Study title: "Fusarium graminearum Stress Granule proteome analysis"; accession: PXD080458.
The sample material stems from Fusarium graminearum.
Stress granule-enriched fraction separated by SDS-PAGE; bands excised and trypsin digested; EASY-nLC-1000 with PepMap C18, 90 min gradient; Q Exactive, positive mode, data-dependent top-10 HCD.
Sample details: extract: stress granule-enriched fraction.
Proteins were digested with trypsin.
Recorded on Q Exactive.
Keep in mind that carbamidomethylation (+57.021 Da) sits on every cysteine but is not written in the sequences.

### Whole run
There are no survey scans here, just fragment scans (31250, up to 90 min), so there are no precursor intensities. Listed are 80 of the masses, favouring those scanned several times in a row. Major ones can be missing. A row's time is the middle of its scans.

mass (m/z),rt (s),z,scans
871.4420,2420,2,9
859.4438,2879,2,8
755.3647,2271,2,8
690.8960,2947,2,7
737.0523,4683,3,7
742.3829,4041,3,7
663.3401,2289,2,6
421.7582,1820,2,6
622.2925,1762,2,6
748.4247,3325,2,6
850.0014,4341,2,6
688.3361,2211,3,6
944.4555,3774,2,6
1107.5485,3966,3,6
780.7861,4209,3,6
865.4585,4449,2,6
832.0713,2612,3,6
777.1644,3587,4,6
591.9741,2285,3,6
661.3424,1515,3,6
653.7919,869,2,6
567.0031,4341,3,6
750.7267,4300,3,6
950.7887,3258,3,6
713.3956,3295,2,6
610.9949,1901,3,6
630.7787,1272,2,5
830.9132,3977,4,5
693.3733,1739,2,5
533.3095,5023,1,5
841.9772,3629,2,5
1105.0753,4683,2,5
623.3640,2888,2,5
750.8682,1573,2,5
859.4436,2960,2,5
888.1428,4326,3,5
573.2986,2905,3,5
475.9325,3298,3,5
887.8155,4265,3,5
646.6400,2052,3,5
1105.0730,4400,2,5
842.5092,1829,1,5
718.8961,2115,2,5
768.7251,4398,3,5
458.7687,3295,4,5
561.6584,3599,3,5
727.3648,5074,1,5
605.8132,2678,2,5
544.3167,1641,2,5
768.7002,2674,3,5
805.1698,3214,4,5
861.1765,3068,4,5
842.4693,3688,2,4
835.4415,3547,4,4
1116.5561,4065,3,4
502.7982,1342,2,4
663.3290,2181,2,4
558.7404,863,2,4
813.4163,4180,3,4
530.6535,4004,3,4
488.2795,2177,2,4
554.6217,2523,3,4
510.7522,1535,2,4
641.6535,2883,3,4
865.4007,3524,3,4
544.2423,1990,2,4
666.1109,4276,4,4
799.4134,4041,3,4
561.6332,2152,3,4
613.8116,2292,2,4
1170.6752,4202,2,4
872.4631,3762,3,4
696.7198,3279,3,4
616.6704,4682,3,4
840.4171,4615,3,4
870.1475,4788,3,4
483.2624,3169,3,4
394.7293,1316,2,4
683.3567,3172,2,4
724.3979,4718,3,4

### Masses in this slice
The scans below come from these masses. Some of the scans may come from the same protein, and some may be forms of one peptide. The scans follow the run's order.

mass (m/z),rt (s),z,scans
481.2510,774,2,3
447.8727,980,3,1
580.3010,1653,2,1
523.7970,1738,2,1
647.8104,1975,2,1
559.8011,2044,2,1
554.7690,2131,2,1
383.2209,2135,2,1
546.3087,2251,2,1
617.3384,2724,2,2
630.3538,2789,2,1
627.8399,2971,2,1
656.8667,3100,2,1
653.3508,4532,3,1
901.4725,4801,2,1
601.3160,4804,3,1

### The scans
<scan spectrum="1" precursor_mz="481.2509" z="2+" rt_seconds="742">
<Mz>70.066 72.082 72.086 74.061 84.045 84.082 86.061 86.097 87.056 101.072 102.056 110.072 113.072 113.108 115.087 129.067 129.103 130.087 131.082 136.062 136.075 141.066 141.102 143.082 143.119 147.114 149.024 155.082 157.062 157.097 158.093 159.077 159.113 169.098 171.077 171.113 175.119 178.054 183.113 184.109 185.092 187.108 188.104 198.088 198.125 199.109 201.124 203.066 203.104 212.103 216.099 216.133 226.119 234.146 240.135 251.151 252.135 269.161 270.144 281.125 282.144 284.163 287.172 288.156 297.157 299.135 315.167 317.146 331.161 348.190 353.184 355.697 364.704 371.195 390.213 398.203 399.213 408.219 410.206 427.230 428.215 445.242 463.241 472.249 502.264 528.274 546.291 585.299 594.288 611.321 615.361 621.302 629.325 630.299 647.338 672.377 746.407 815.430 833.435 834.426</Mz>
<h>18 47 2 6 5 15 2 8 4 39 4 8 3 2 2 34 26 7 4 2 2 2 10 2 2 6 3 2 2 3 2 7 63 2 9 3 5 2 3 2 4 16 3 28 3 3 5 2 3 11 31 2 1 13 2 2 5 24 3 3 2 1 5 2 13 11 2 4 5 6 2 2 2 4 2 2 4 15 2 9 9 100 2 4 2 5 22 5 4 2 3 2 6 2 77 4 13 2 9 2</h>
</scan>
Peaks accounted for:
  147.114 y1 +K
  234.146 y2 +S
  348.190 y3 +N
  445.242 y4 +P
  546.291 y5 +T
  647.338 y6 +T
  746.407 y7 +V
  833.435 y8 +S
  129.067 b2 +GA
  216.099 b3 +S
  315.167 b4 +V
  129.103 y1-H2O
  130.087 y1-NH3
  216.133 y2-H2O
  331.161 y3-NH3
  427.230 y4-H2O
  428.215 y4-NH3
  528.274 y5-H2O
  629.325 y6-H2O
  364.704 y7-H2O^2+
  815.430 y8-H2O
  408.219 y8-H2O^2+
  198.088 b3-H2O
  297.157 b4-H2O
  398.203 b5-H2O
  101.072 a2
  188.104 a3
  287.172 a4
  472.249 parent-H2O^2+
  131.082 int. AS-CO
  141.066 int. AS-H2O
  159.077 int. AS
  159.113 int. SV-CO
  169.098 int. SV-H2O
  171.113 int. TP-CO
  183.113 int. VT-H2O
  184.109 int. PN-CO
  185.092 int. TT-H2O
  187.108 int. SV
  199.109 int. TP
  201.124 int. VT
  203.104 int. TT
  212.103 int. PN
  270.144 int. SVT-H2O
  281.125 int. PNS-H2O
  288.156 int. SVT
  299.135 int. PNS
  70.066 P immonium
  72.082 V immonium
  74.061 T immonium
  84.082 K-NH3 immonium
  87.056 N immonium
Match: GASVTTPNSK
Chance of being right: 99%

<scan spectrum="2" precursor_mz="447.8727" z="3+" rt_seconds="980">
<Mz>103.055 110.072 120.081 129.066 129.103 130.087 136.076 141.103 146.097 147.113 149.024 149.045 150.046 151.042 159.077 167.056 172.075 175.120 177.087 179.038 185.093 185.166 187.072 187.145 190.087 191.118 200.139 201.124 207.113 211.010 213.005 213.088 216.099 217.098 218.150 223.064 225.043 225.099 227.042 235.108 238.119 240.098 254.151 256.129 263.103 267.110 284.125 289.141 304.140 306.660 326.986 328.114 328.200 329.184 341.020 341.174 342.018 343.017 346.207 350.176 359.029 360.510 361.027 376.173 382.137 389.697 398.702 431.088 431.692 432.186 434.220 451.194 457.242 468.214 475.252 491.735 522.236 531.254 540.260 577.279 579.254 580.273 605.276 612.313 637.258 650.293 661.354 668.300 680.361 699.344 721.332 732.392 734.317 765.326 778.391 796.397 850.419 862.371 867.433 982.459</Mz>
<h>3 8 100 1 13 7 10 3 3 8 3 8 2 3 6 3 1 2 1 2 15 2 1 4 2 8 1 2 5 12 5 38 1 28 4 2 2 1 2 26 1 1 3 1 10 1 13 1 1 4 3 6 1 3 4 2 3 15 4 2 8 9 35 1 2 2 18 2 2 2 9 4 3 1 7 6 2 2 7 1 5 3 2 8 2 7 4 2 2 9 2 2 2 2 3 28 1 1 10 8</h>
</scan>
Peaks accounted for:
  147.113 y1 +K
  218.150 y2 +A
  346.207 y3 +Q
  475.252 y4 +E
  612.313 y5 +H
  306.660 y5^2+
  699.344 y6 +S
  350.176 y6^2+
  796.397 y7 +P
  398.702 y7^2+
  867.433 y8 +A
  434.220 y8^2+
  982.459 y9 +D
  491.735 y9^2+
  540.260 y10^2+ +P
  360.510 y10^3+
  263.103 b2 +FD
  129.103 y1-H2O
  130.087 y1-NH3
  200.139 y2-H2O
  201.124 y2-NH3
  328.200 y3-H2O
  329.184 y3-NH3
  457.242 y4-H2O
  778.391 y7-H2O
  389.697 y7-H2O^2+
  531.254 y10-H2O^2+
  235.108 a2
  159.077 int. DA-CO
  185.093 int. PS
  187.072 int. DA
  213.088 int. DP
  225.099 int. SH
  238.119 int. APS-H2O
  256.129 int. APS
  267.110 int. HE
  284.125 int. PDA
  328.114 int. DPD
  451.194 int. PSHE
  579.254 int. PSHEQ
  650.293 int. PSHEQA
  110.072 H immonium
  120.081 F immonium
Match: FDPDAPSHEQAK
Chance of being right: 99%

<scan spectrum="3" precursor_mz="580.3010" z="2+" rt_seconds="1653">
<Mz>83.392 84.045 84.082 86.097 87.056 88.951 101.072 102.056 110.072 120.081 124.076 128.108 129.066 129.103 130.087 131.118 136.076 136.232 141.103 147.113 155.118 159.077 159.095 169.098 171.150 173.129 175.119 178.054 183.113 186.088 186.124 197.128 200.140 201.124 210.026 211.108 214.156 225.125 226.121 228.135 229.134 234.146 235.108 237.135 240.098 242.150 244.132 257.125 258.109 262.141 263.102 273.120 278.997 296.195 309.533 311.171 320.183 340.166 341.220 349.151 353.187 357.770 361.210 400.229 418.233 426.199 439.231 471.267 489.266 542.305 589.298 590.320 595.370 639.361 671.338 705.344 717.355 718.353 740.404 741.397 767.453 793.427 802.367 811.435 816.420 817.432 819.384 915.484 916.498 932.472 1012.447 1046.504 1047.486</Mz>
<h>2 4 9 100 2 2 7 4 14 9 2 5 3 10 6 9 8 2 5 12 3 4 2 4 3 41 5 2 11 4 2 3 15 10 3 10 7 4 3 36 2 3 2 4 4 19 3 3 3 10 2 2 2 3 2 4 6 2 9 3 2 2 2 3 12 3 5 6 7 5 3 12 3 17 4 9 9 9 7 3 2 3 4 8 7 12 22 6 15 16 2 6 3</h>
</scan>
Peaks accounted for:
  147.113 y1 +K
  262.141 y2 +D
  361.210 y3 +V
  418.233 y4 +G
  489.266 y5 +A
  590.320 y6 +T
  705.344 y7 +D
  819.384 y8 +N
  932.472 y9 +L
  1046.504 y10 +N
  228.135 b2 +IN
  341.220 b3 +L
  671.338 b6 +NDT
  129.103 y1-H2O
  130.087 y1-NH3
  244.132 y2-H2O
  802.367 y8-NH3
  211.108 b2-NH3
  200.140 a2
  101.072 int. AG-CO
  129.066 int. AG
  84.082 K-NH3 immonium
  86.097 L/I immonium
  87.056 N immonium
Match: INLNDTAGVDK
Chance of being right: 99%

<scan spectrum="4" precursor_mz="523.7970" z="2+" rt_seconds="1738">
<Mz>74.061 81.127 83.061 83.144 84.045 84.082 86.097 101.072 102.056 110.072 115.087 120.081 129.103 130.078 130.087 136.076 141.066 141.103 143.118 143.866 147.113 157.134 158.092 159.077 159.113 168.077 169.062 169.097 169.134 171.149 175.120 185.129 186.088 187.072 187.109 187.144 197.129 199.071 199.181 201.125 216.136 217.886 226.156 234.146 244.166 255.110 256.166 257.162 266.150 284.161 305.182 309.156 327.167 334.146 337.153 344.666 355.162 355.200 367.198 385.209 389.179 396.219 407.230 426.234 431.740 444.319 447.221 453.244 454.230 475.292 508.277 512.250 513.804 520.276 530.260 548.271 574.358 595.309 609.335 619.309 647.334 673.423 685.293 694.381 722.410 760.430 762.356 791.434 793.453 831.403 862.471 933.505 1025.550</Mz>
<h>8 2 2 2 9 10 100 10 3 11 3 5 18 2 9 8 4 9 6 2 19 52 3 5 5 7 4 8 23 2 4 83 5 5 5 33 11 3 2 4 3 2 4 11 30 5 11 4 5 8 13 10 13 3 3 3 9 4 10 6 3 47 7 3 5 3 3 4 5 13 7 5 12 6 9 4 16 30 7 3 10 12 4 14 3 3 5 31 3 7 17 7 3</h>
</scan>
Peaks accounted for:
  147.113 y1 +K
  244.166 y2 +P
  407.230 y3 +Y
  508.277 y4 +T
  595.309 y5 +S
  694.381 y6 +V
  791.434 y7 +P
  396.219 y7^2+
  862.471 y8 +A
  431.740 y8^2+
  933.505 y9 +A
  185.129 b2 +LA
  256.166 b3 +A
  129.103 y1-H2O
  130.087 y1-NH3
  226.156 y2-H2O
  157.134 a2
  141.103 int. AP-CO
  159.113 int. VS-CO
  169.097 int. AP
  169.134 int. PV-CO
  187.109 int. VS
  197.129 int. PV
  266.150 int. PVS-H2O
  284.161 int. PVS
  355.200 int. APVS
  385.209 int. PVST
  548.271 int. PVSTY
  74.061 T immonium
  84.082 K-NH3 immonium
  86.097 L/I immonium
  136.076 Y immonium
Match: LAAPVSTYPK
Chance of being right: 99%
Another precursor seems to contribute: QGSVVVGIASK (2+, m/z 522.81): b2 186.088, y2 234.146, y3 305.182, y5 475.292, y6 574.358, y7 673.423

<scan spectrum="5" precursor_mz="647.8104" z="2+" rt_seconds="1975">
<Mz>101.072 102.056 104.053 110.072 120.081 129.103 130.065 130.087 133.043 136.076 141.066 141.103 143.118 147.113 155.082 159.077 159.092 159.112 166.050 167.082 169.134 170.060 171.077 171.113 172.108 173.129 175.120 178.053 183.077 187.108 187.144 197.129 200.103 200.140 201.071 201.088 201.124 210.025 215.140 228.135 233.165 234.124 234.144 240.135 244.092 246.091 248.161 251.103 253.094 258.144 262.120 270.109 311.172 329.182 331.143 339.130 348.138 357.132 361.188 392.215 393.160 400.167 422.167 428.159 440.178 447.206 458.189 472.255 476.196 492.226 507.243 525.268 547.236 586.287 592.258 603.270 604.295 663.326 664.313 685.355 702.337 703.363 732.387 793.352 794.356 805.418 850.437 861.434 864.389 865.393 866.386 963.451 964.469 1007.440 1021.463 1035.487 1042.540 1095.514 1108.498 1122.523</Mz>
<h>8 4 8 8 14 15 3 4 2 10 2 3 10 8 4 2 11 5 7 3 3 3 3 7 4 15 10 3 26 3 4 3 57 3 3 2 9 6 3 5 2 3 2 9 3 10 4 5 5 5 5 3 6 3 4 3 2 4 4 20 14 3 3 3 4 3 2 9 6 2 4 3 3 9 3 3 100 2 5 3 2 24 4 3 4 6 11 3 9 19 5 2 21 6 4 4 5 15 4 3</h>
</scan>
Peaks accounted for:
  147.113 y1 +K
  248.161 y2 +T
  392.215 y4 +GS
  507.243 y5 +D
  604.295 y6 +P
  703.363 y7 +V
  850.437 y8 +F
  964.469 y9 +N
  1095.514 y10 +M
  200.103 b2 +AQ
  331.143 b3 +M
  592.258 b5 +NF
  129.103 y1-H2O
  130.087 y1-NH3
  586.287 y6-H2O
  685.355 y7-H2O
  183.077 b2-NH3
  428.159 b4-NH3
  172.108 a2
  169.134 int. VP-CO
  197.129 int. VP
  234.124 int. NF-CO
  246.091 int. MN
  262.120 int. NF
  270.109 int. PDG
  361.188 int. NFV
  393.160 int. MNF
  458.189 int. PDGST
  492.226 int. MNFV
  101.072 Q immonium
  104.053 M immonium
  120.081 F immonium
Match: AQMNFVPDGSTK
Chance of being right: 99%

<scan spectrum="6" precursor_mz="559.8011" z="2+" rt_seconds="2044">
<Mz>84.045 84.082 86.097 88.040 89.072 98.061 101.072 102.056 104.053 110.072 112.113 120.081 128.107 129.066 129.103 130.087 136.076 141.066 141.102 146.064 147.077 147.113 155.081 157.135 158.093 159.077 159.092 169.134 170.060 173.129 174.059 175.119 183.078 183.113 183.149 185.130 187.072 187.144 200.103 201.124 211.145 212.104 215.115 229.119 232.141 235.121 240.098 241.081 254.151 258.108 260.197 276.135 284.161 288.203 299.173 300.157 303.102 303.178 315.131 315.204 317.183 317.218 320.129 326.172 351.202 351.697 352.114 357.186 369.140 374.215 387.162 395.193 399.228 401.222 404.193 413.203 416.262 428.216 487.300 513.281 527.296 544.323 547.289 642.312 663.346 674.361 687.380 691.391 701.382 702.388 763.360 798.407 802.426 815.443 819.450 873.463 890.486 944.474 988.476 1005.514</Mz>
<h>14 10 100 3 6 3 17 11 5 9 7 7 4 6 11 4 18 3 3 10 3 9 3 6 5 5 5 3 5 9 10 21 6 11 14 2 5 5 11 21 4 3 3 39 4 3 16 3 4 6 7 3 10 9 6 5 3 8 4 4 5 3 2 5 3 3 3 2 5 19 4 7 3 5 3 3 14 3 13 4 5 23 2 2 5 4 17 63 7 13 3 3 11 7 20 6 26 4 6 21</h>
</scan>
Peaks accounted for:
  175.119 y1 +R
  288.203 y2 +L
  416.262 y3 +Q
  544.323 y4 +Q
  691.391 y5 +F
  819.450 y6 +Q
  890.486 y7 +A
  1005.514 y8 +D
  229.119 b2 +LD
  300.157 b3 +A
  428.216 b4 +Q
  158.093 y1-NH3
  527.296 y4-NH3
  674.361 y5-NH3
  802.426 y6-NH3
  873.463 y7-NH3
  201.124 a2
  159.077 int. DA-CO
  187.072 int. DA
  200.103 int. AQ
  276.135 int. QF
  315.131 int. DAQ
  404.193 int. QFQ
  84.045 Q-NH3 immonium
  86.097 L/I immonium
  88.040 D immonium
  101.072 Q immonium
  120.081 F immonium
Match: LDAQFQQLR
Chance of being right: 99%

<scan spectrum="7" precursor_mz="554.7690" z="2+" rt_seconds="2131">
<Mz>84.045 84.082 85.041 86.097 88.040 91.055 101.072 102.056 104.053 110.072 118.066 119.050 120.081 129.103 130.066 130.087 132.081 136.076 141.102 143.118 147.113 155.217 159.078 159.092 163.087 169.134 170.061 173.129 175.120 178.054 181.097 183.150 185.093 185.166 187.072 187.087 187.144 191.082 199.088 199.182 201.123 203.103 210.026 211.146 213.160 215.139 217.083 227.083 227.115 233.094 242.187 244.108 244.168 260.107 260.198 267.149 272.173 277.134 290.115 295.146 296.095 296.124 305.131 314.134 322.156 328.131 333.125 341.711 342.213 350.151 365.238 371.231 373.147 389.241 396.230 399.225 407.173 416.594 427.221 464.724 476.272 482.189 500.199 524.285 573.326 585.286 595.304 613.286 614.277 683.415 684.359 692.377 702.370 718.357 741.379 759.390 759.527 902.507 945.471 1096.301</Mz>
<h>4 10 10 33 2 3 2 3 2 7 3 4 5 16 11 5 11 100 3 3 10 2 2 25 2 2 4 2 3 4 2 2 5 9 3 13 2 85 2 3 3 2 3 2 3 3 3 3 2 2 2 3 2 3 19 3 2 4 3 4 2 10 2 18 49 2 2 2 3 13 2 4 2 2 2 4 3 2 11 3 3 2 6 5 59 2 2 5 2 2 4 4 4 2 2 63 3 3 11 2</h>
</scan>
Peaks accounted for:
  147.113 y1 +K
  260.198 y2 +L
  389.241 y3 +E
  476.272 y4 +S
  573.326 y5 +P
  702.370 y6 +E
  759.390 y7 +G
  945.471 y8 +W
  350.151 b2 +YW
  407.173 b3 +G
  129.103 y1-H2O
  130.087 y1-NH3
  242.187 y2-H2O
  371.231 y3-H2O
  684.359 y6-H2O
  741.379 y7-H2O
  464.724 y8-NH3^2+
  322.156 a2
  159.078 int. GE-CO
  185.093 int. PS
  187.072 int. GE
  217.083 int. SE
  244.108 int. WG
  296.124 int. EPS-H2O
  314.134 int. EPS
  427.221 int. PSEL
  84.045 E-H2O immonium
  84.082 K-NH3 immonium
  86.097 L/I immonium
  102.056 E immonium
  136.076 Y immonium
  159.092 W immonium
Match: YWGEPSELK
Chance of being right: 99%

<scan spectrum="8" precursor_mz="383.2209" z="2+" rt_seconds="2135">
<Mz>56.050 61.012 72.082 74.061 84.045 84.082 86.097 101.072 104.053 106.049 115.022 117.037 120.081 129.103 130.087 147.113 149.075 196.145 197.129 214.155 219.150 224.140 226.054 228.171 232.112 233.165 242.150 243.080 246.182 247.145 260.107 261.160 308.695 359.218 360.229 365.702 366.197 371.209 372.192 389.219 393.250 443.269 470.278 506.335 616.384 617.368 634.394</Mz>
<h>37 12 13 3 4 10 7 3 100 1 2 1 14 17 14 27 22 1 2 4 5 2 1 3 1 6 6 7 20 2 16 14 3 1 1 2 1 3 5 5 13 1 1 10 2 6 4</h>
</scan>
Peaks accounted for: none
Match: not identified

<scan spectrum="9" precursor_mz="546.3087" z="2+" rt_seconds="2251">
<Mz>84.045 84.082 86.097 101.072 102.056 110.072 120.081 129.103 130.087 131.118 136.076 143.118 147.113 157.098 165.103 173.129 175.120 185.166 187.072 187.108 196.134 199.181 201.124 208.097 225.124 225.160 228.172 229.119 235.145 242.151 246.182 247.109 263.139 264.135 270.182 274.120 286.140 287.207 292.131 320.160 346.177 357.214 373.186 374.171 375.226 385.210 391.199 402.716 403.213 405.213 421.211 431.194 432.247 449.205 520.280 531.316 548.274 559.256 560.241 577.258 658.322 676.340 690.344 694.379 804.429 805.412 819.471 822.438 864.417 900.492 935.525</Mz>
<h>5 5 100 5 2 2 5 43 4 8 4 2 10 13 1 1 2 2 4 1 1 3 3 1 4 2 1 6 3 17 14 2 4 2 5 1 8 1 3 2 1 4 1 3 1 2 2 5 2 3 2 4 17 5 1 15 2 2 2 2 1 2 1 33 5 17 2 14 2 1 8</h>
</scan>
Peaks accounted for:
  147.113 y1 +K
  246.182 y2 +V
  375.226 y3 +E
  432.247 y4 +G
  531.316 y5 +V
  694.379 y6 +Y
  822.438 y7 +Q
  935.525 y8 +I
  157.098 b2 +GV
  270.182 b3 +I
  130.087 y1-NH3
  228.172 y2-H2O
  357.214 y3-H2O
  804.429 y7-H2O
  805.412 y7-NH3
  402.716 y7-H2O^2+
  403.213 y7-NH3^2+
  129.103 a2
  187.072 int. GE
  201.124 int. EV-CO
  229.119 int. EV
  235.145 int. YV-CO
  242.151 int. IQ
  263.139 int. YV
  264.135 int. QY-CO
  286.140 int. VGE
  292.131 int. QY
  320.160 int. YVG
  385.210 int. VGEV
  391.199 int. QYV
  405.213 int. IQY
  449.205 int. YVGE
  84.045 E-H2O immonium
  84.082 K-NH3 immonium
  86.097 L/I immonium
  101.072 Q immonium
  102.056 E immonium
  136.076 Y immonium
Match: GVIQYVGEVK
Chance of being right: 99%

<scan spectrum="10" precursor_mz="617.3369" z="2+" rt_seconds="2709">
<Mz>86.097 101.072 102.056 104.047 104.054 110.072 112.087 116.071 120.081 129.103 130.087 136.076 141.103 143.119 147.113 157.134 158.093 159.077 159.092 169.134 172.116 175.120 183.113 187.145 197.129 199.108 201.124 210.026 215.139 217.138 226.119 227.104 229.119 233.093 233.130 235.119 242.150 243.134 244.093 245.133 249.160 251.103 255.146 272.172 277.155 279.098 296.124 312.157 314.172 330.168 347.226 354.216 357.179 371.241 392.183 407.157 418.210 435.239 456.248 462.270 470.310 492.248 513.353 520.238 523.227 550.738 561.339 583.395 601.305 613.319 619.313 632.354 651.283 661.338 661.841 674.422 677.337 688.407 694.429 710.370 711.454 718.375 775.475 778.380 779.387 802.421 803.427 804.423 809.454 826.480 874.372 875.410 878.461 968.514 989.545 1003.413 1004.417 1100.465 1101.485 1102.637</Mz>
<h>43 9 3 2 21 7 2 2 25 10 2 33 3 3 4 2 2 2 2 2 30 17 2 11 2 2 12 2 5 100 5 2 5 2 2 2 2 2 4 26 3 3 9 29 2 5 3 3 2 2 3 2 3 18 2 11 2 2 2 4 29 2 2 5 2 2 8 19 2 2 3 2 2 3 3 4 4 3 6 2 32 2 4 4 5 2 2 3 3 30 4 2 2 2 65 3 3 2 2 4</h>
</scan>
Peaks accounted for:
  175.120 y1 +R
  272.172 y2 +P
  371.241 y3 +V
  470.310 y4 +V
  583.395 y5 +I
  711.454 y6 +Q
  826.480 y7 +D
  989.545 y8 +Y
  1102.637 y9 +I
  245.133 b2 +MI
  523.227 b4 +YD
  651.283 b5 +Q
  158.093 y1-NH3
  255.146 y2-NH3
  354.216 y3-NH3
  694.429 y6-NH3
  809.454 y7-NH3
  217.138 a2
  169.134 int. VP-CO
  197.129 int. VP
  242.150 int. QI
  244.093 int. DQ
  249.160 int. IY-CO
  251.103 int. YD-CO
  277.155 int. IY
  279.098 int. YD
  357.179 int. DQI
  392.183 int. IYD
  407.157 int. YDQ
  456.248 int. DQIV
  86.097 L/I immonium
  101.072 Q immonium
  104.054 M immonium
  112.087 R-NH3 immonium
  136.076 Y immonium
Match: MIYDQIVVPR
Chance of being right: 99%

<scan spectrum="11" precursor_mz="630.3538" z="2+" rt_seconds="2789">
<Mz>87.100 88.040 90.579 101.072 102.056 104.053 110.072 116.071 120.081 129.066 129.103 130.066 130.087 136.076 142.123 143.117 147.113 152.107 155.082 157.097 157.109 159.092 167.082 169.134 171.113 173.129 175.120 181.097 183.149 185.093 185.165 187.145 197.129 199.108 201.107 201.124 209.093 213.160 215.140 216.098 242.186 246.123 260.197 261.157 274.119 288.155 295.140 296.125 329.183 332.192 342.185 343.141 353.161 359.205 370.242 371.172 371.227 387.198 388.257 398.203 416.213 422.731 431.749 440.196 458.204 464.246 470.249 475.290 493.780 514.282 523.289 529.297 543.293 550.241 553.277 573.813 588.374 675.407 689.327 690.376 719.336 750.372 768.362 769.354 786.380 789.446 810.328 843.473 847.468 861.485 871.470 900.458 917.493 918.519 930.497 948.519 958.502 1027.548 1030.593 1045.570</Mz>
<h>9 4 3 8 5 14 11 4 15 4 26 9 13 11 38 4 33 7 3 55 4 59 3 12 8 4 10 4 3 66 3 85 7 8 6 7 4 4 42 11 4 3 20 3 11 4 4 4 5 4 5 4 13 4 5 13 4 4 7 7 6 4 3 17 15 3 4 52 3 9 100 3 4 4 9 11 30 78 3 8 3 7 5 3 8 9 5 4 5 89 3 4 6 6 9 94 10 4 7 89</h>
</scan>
Peaks accounted for:
  147.113 y1 +K
  260.197 y2 +L
  388.257 y3 +Q
  475.290 y4 +S
  588.374 y5 +I
  675.407 y6 +S
  861.485 y7 +W
  948.519 y8 +S
  1045.570 y9 +P
  523.289 y9^2+
  573.813 y10^2+ +T
  215.140 b2 +IT
  129.103 y1-H2O
  130.087 y1-NH3
  242.186 y2-H2O
  371.227 y3-NH3
  843.473 y7-H2O
  422.731 y7-NH3^2+
  514.282 y9-H2O^2+
  197.129 b2-H2O
  187.145 a2
  157.097 int. PS-CO
  167.082 int. PS-H2O
  171.113 int. TP-CO
  173.129 int. SI-CO
  181.097 int. TP-H2O
  185.093 int. PS
  199.108 int. TP
  201.124 int. SI
  216.098 int. SQ
  246.123 int. SW-CO
  274.119 int. SW
  288.155 int. SIS
  329.183 int. ISQ
  353.161 int. PSW-H2O
  371.172 int. PSW
  416.213 int. SISQ
  458.204 int. PSWS
  101.072 Q immonium
  159.092 W immonium
Match: ITPSWSISQLK
Chance of being right: 99%

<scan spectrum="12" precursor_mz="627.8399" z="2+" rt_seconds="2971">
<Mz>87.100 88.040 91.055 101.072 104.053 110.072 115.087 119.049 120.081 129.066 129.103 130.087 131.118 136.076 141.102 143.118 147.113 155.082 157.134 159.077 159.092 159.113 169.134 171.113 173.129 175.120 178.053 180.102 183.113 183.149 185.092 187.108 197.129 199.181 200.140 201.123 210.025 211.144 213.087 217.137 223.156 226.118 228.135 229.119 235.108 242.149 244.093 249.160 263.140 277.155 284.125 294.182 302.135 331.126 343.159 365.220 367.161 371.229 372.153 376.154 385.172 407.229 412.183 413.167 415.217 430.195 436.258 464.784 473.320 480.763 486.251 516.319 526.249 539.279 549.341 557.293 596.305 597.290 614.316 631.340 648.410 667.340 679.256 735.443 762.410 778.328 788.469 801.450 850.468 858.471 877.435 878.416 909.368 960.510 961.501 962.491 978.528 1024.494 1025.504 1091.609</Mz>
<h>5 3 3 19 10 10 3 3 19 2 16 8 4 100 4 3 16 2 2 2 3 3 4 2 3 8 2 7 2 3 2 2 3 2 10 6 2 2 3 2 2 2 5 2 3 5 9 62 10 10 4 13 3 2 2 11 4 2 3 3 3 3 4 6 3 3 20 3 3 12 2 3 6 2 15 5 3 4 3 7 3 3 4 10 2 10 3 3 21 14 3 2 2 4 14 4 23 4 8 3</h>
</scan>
Peaks accounted for:
  147.113 y1 +K
  294.182 y2 +F
  365.220 y3 +A
  436.258 y4 +A
  549.341 y5 +I
  648.410 y6 +V
  735.443 y7 +S
  850.468 y8 +D
  978.528 y9 +Q
  1091.609 y10 +L
  277.155 b2 +YL
  961.501 b9
  129.103 y1-H2O
  130.087 y1-NH3
  960.510 y9-H2O
  480.763 y9-H2O^2+
  249.160 a2
  159.113 int. SV-CO
  187.108 int. SV
  242.149 int. LQ
  244.093 int. QD
  284.125 int. DSV-H2O
  302.135 int. DSV
  331.126 int. QDS
  371.229 int. SVIA
  415.217 int. DSVI
  430.195 int. QDSV
  88.040 D immonium
  101.072 Q immonium
  120.081 F immonium
  136.076 Y immonium
Match: YLQDSVIAAFK
Chance of being right: 99%
Another precursor seems to contribute: VPDSTYDMIGGLDQQIK (3+, m/z 627.31): b2 197.129, y4 516.319, y5 631.340, b7 778.328, y7 801.450, y8 858.471, b8 909.368

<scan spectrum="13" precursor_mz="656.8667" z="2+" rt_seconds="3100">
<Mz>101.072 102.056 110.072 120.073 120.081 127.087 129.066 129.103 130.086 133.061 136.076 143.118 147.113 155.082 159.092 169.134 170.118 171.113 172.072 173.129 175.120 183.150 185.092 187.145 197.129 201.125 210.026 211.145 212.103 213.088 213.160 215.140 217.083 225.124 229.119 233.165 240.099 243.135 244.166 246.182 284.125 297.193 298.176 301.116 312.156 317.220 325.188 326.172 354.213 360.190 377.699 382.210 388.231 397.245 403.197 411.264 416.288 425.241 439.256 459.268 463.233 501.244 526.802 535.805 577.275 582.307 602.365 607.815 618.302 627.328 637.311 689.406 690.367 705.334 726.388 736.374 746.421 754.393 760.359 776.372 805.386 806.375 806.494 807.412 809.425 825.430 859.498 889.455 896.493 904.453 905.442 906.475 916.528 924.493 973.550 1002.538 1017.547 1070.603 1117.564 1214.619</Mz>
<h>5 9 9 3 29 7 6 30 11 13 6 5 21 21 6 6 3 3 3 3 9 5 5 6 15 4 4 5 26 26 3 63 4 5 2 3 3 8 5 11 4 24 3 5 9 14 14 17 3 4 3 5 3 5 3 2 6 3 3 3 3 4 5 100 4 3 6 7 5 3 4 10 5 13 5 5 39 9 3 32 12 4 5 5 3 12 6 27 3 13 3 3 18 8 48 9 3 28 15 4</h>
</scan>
Peaks accounted for:
  147.113 y1 +K
  246.182 y2 +V
  317.220 y3 +A
  416.288 y4 +V
  602.365 y5 +W
  689.406 y6 +S
  746.421 y7 +G
  916.528 y9 +GL
  973.550 y10 +G
  1070.603 y11 +P
  535.805 y11^2+
  243.135 b2 +EI
  129.103 y1-H2O
  130.086 y1-NH3
  526.802 y11-H2O^2+
  225.124 b2-H2O
  102.056 a1
  215.140 a2
  212.103 int. PGG
  325.188 int. IPGG
  382.210 int. PGGLG
  159.092 W immonium
Match: EIPGGLGSWVAVK
Chance of being right: 99%
Another precursor seems to contribute: VPDILASWQER (2+, m/z 657.35): y1 175.120, b2 197.129, b3 312.156, b4 425.241, y4 618.302, y5 705.334, y6 776.372, y7 889.455, y8 1002.538, y9 1117.564, y10 1214.619

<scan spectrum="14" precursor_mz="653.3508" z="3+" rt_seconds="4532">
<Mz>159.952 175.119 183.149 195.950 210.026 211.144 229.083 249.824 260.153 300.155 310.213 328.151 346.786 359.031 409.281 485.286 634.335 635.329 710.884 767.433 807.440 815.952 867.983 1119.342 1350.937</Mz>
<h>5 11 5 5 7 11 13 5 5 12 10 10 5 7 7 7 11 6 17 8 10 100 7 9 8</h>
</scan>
Peaks accounted for:
  175.119 y1 +R
  710.884 y12^2+
  767.433 y13^2+ +L
  815.952 y14^2+ +P
  229.083 b2 +[Acetyl]-AD
  328.151 b3 +V
  807.440 y14-NH3^2+
  300.155 a3
  183.149 int. PL-CO
  211.144 int. PL
  310.213 int. VPL
  409.281 int. VPLV
Match: [Acetyl]-ADVPLVVISEFAQSERR
Chance of being right: 90%

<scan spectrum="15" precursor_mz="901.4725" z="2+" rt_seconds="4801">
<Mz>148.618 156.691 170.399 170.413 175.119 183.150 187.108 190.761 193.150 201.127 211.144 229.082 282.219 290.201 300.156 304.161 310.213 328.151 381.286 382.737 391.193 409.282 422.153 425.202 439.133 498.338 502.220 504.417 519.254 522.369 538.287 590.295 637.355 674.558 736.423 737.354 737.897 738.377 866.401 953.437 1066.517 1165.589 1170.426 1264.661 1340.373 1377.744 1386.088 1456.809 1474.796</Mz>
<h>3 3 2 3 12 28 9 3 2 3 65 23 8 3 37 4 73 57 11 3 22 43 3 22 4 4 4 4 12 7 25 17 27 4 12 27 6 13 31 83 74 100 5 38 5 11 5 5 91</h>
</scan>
Against scan 14, this peptide measures about 156.10 Da lighter. Shared peaks include that scan's b2, b3 and y1. Shifted by that mass, divided by the ion's charge: that scan's y14^2+ to 737.897 (y13^2+ here).
Peaks accounted for:
  175.119 y1 +R
  304.161 y2 +E
  391.193 y3 +S
  519.254 y4 +Q
  590.295 y5 +A
  737.354 y6 +F
  866.401 y7 +E
  953.437 y8 +S
  1066.517 y9 +I
  1165.589 y10 +V
  1264.661 y11 +V
  1377.744 y12 +L
  1474.796 y13 +P
  737.897 y13^2+
  229.082 b2 +[Acetyl]-AD
  328.151 b3 +V
  425.202 b4 +P
  538.287 b5 +L
  637.355 b6 +V
  736.423 b7 +V
  502.220 y4-NH3
  300.156 a3
  183.150 int. PL-CO
  211.144 int. PL
  310.213 int. VPL
  409.282 int. VPLV
  522.369 int. PLVVI
Match: [Acetyl]-ADVPLVVISEFAQSER
Chance of being right: 99%

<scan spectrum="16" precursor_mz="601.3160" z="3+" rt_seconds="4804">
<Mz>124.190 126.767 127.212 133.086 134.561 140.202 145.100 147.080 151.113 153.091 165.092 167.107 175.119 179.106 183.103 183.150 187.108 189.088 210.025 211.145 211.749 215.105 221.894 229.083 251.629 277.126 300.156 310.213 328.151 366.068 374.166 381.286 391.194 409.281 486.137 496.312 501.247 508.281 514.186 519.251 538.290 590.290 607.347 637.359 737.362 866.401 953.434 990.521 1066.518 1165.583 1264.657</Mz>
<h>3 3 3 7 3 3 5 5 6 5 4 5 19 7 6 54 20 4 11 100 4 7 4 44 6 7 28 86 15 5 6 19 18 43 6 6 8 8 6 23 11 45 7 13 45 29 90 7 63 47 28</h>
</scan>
The same neutral mass as scan 15, in a different charge state and at about the same time. Shared peaks include that scan's y4, y5, y6, y7, y8, y9, y10 and y11.
Peaks accounted for:
  175.119 y1 +R
  391.194 y3 +SE
  519.251 y4 +Q
  590.290 y5 +A
  737.362 y6 +F
  866.401 y7 +E
  953.434 y8 +S
  1066.518 y9 +I
  1165.583 y10 +V
  1264.657 y11 +V
  229.083 b2 +[Acetyl]-AD
  328.151 b3 +V
  538.290 b5 +PL
  637.359 b6 +V
  374.166 y3-NH3
  501.247 y4-H2O
  300.156 a3
  183.150 int. PL-CO
  187.108 int. DV-CO
  211.145 int. PL
  215.105 int. DV
  310.213 int. VPL
  409.281 int. VPLV
Match: [Acetyl]-ADVPLVVISEFAQSER
Chance of being right: 99%

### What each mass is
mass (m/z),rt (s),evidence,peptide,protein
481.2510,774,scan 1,GASVTTPNSK,"Chromosome 2, complete genome (I1RGK7)"
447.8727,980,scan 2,FDPDAPSHEQAK,CAP-Gly domain-containing protein (A0A2H3G1T7)
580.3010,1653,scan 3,INLNDTAGVDK,CAP-Gly domain-containing protein (A0A2H3G1T7)
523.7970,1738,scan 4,LAAPVSTYPK,"Chromosome 2, complete genome (I1RGK7)"
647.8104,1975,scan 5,AQMNFVPDGSTK,"Chromosome 2, complete genome (I1RGK7)"
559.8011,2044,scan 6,LDAQFQQLR,"Chromosome 2, complete genome (I1RGK7)"
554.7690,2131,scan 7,YWGEPSELK,CAP-Gly domain-containing protein (A0A2H3G1T7)
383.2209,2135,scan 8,no label,-
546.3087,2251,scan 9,GVIQYVGEVK,CAP-Gly domain-containing protein (A0A2H3G1T7)
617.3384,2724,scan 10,MIYDQIVVPR,"Chromosome 2, complete genome (I1RGK7)"
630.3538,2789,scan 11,ITPSWSISQLK,CAP-Gly domain-containing protein (A0A2H3G1T7)
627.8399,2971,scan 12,YLQDSVIAAFK,"Chromosome 2, complete genome (I1RGK7)"
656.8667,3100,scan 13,EIPGGLGSWVAVK,CAP-Gly domain-containing protein (A0A2H3G1T7)
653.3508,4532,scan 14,[Acetyl]-ADVPLVVISEFAQSERR,CAP-Gly domain-containing protein (A0A2H3G1T7)
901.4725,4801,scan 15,[Acetyl]-ADVPLVVISEFAQSER,CAP-Gly domain-containing protein (A0A2H3G1T7)
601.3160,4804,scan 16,[Acetyl]-ADVPLVVISEFAQSER,CAP-Gly domain-containing protein (A0A2H3G1T7)

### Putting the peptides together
- Scans 1, 4, 5, 6, 10 and 12: 6 peptides of Chromosome 2, complete genome (FG02877.1, I1RGK7, Gibberella zeae). These scans cover residues 128-137, 190-220, 347-358 and 465-473 of its 489 residues.
- Scans 2, 3, 7, 9, 11, 13, 14, 15 and 16: 8 peptides of CAP-Gly domain-containing protein (FUG_LOCUS431676, A0A2H3G1T7, Gibberella zeae). These scans cover residues 2-29, 91-101, 128-139, 168-190 and 207-215 of its 242 residues.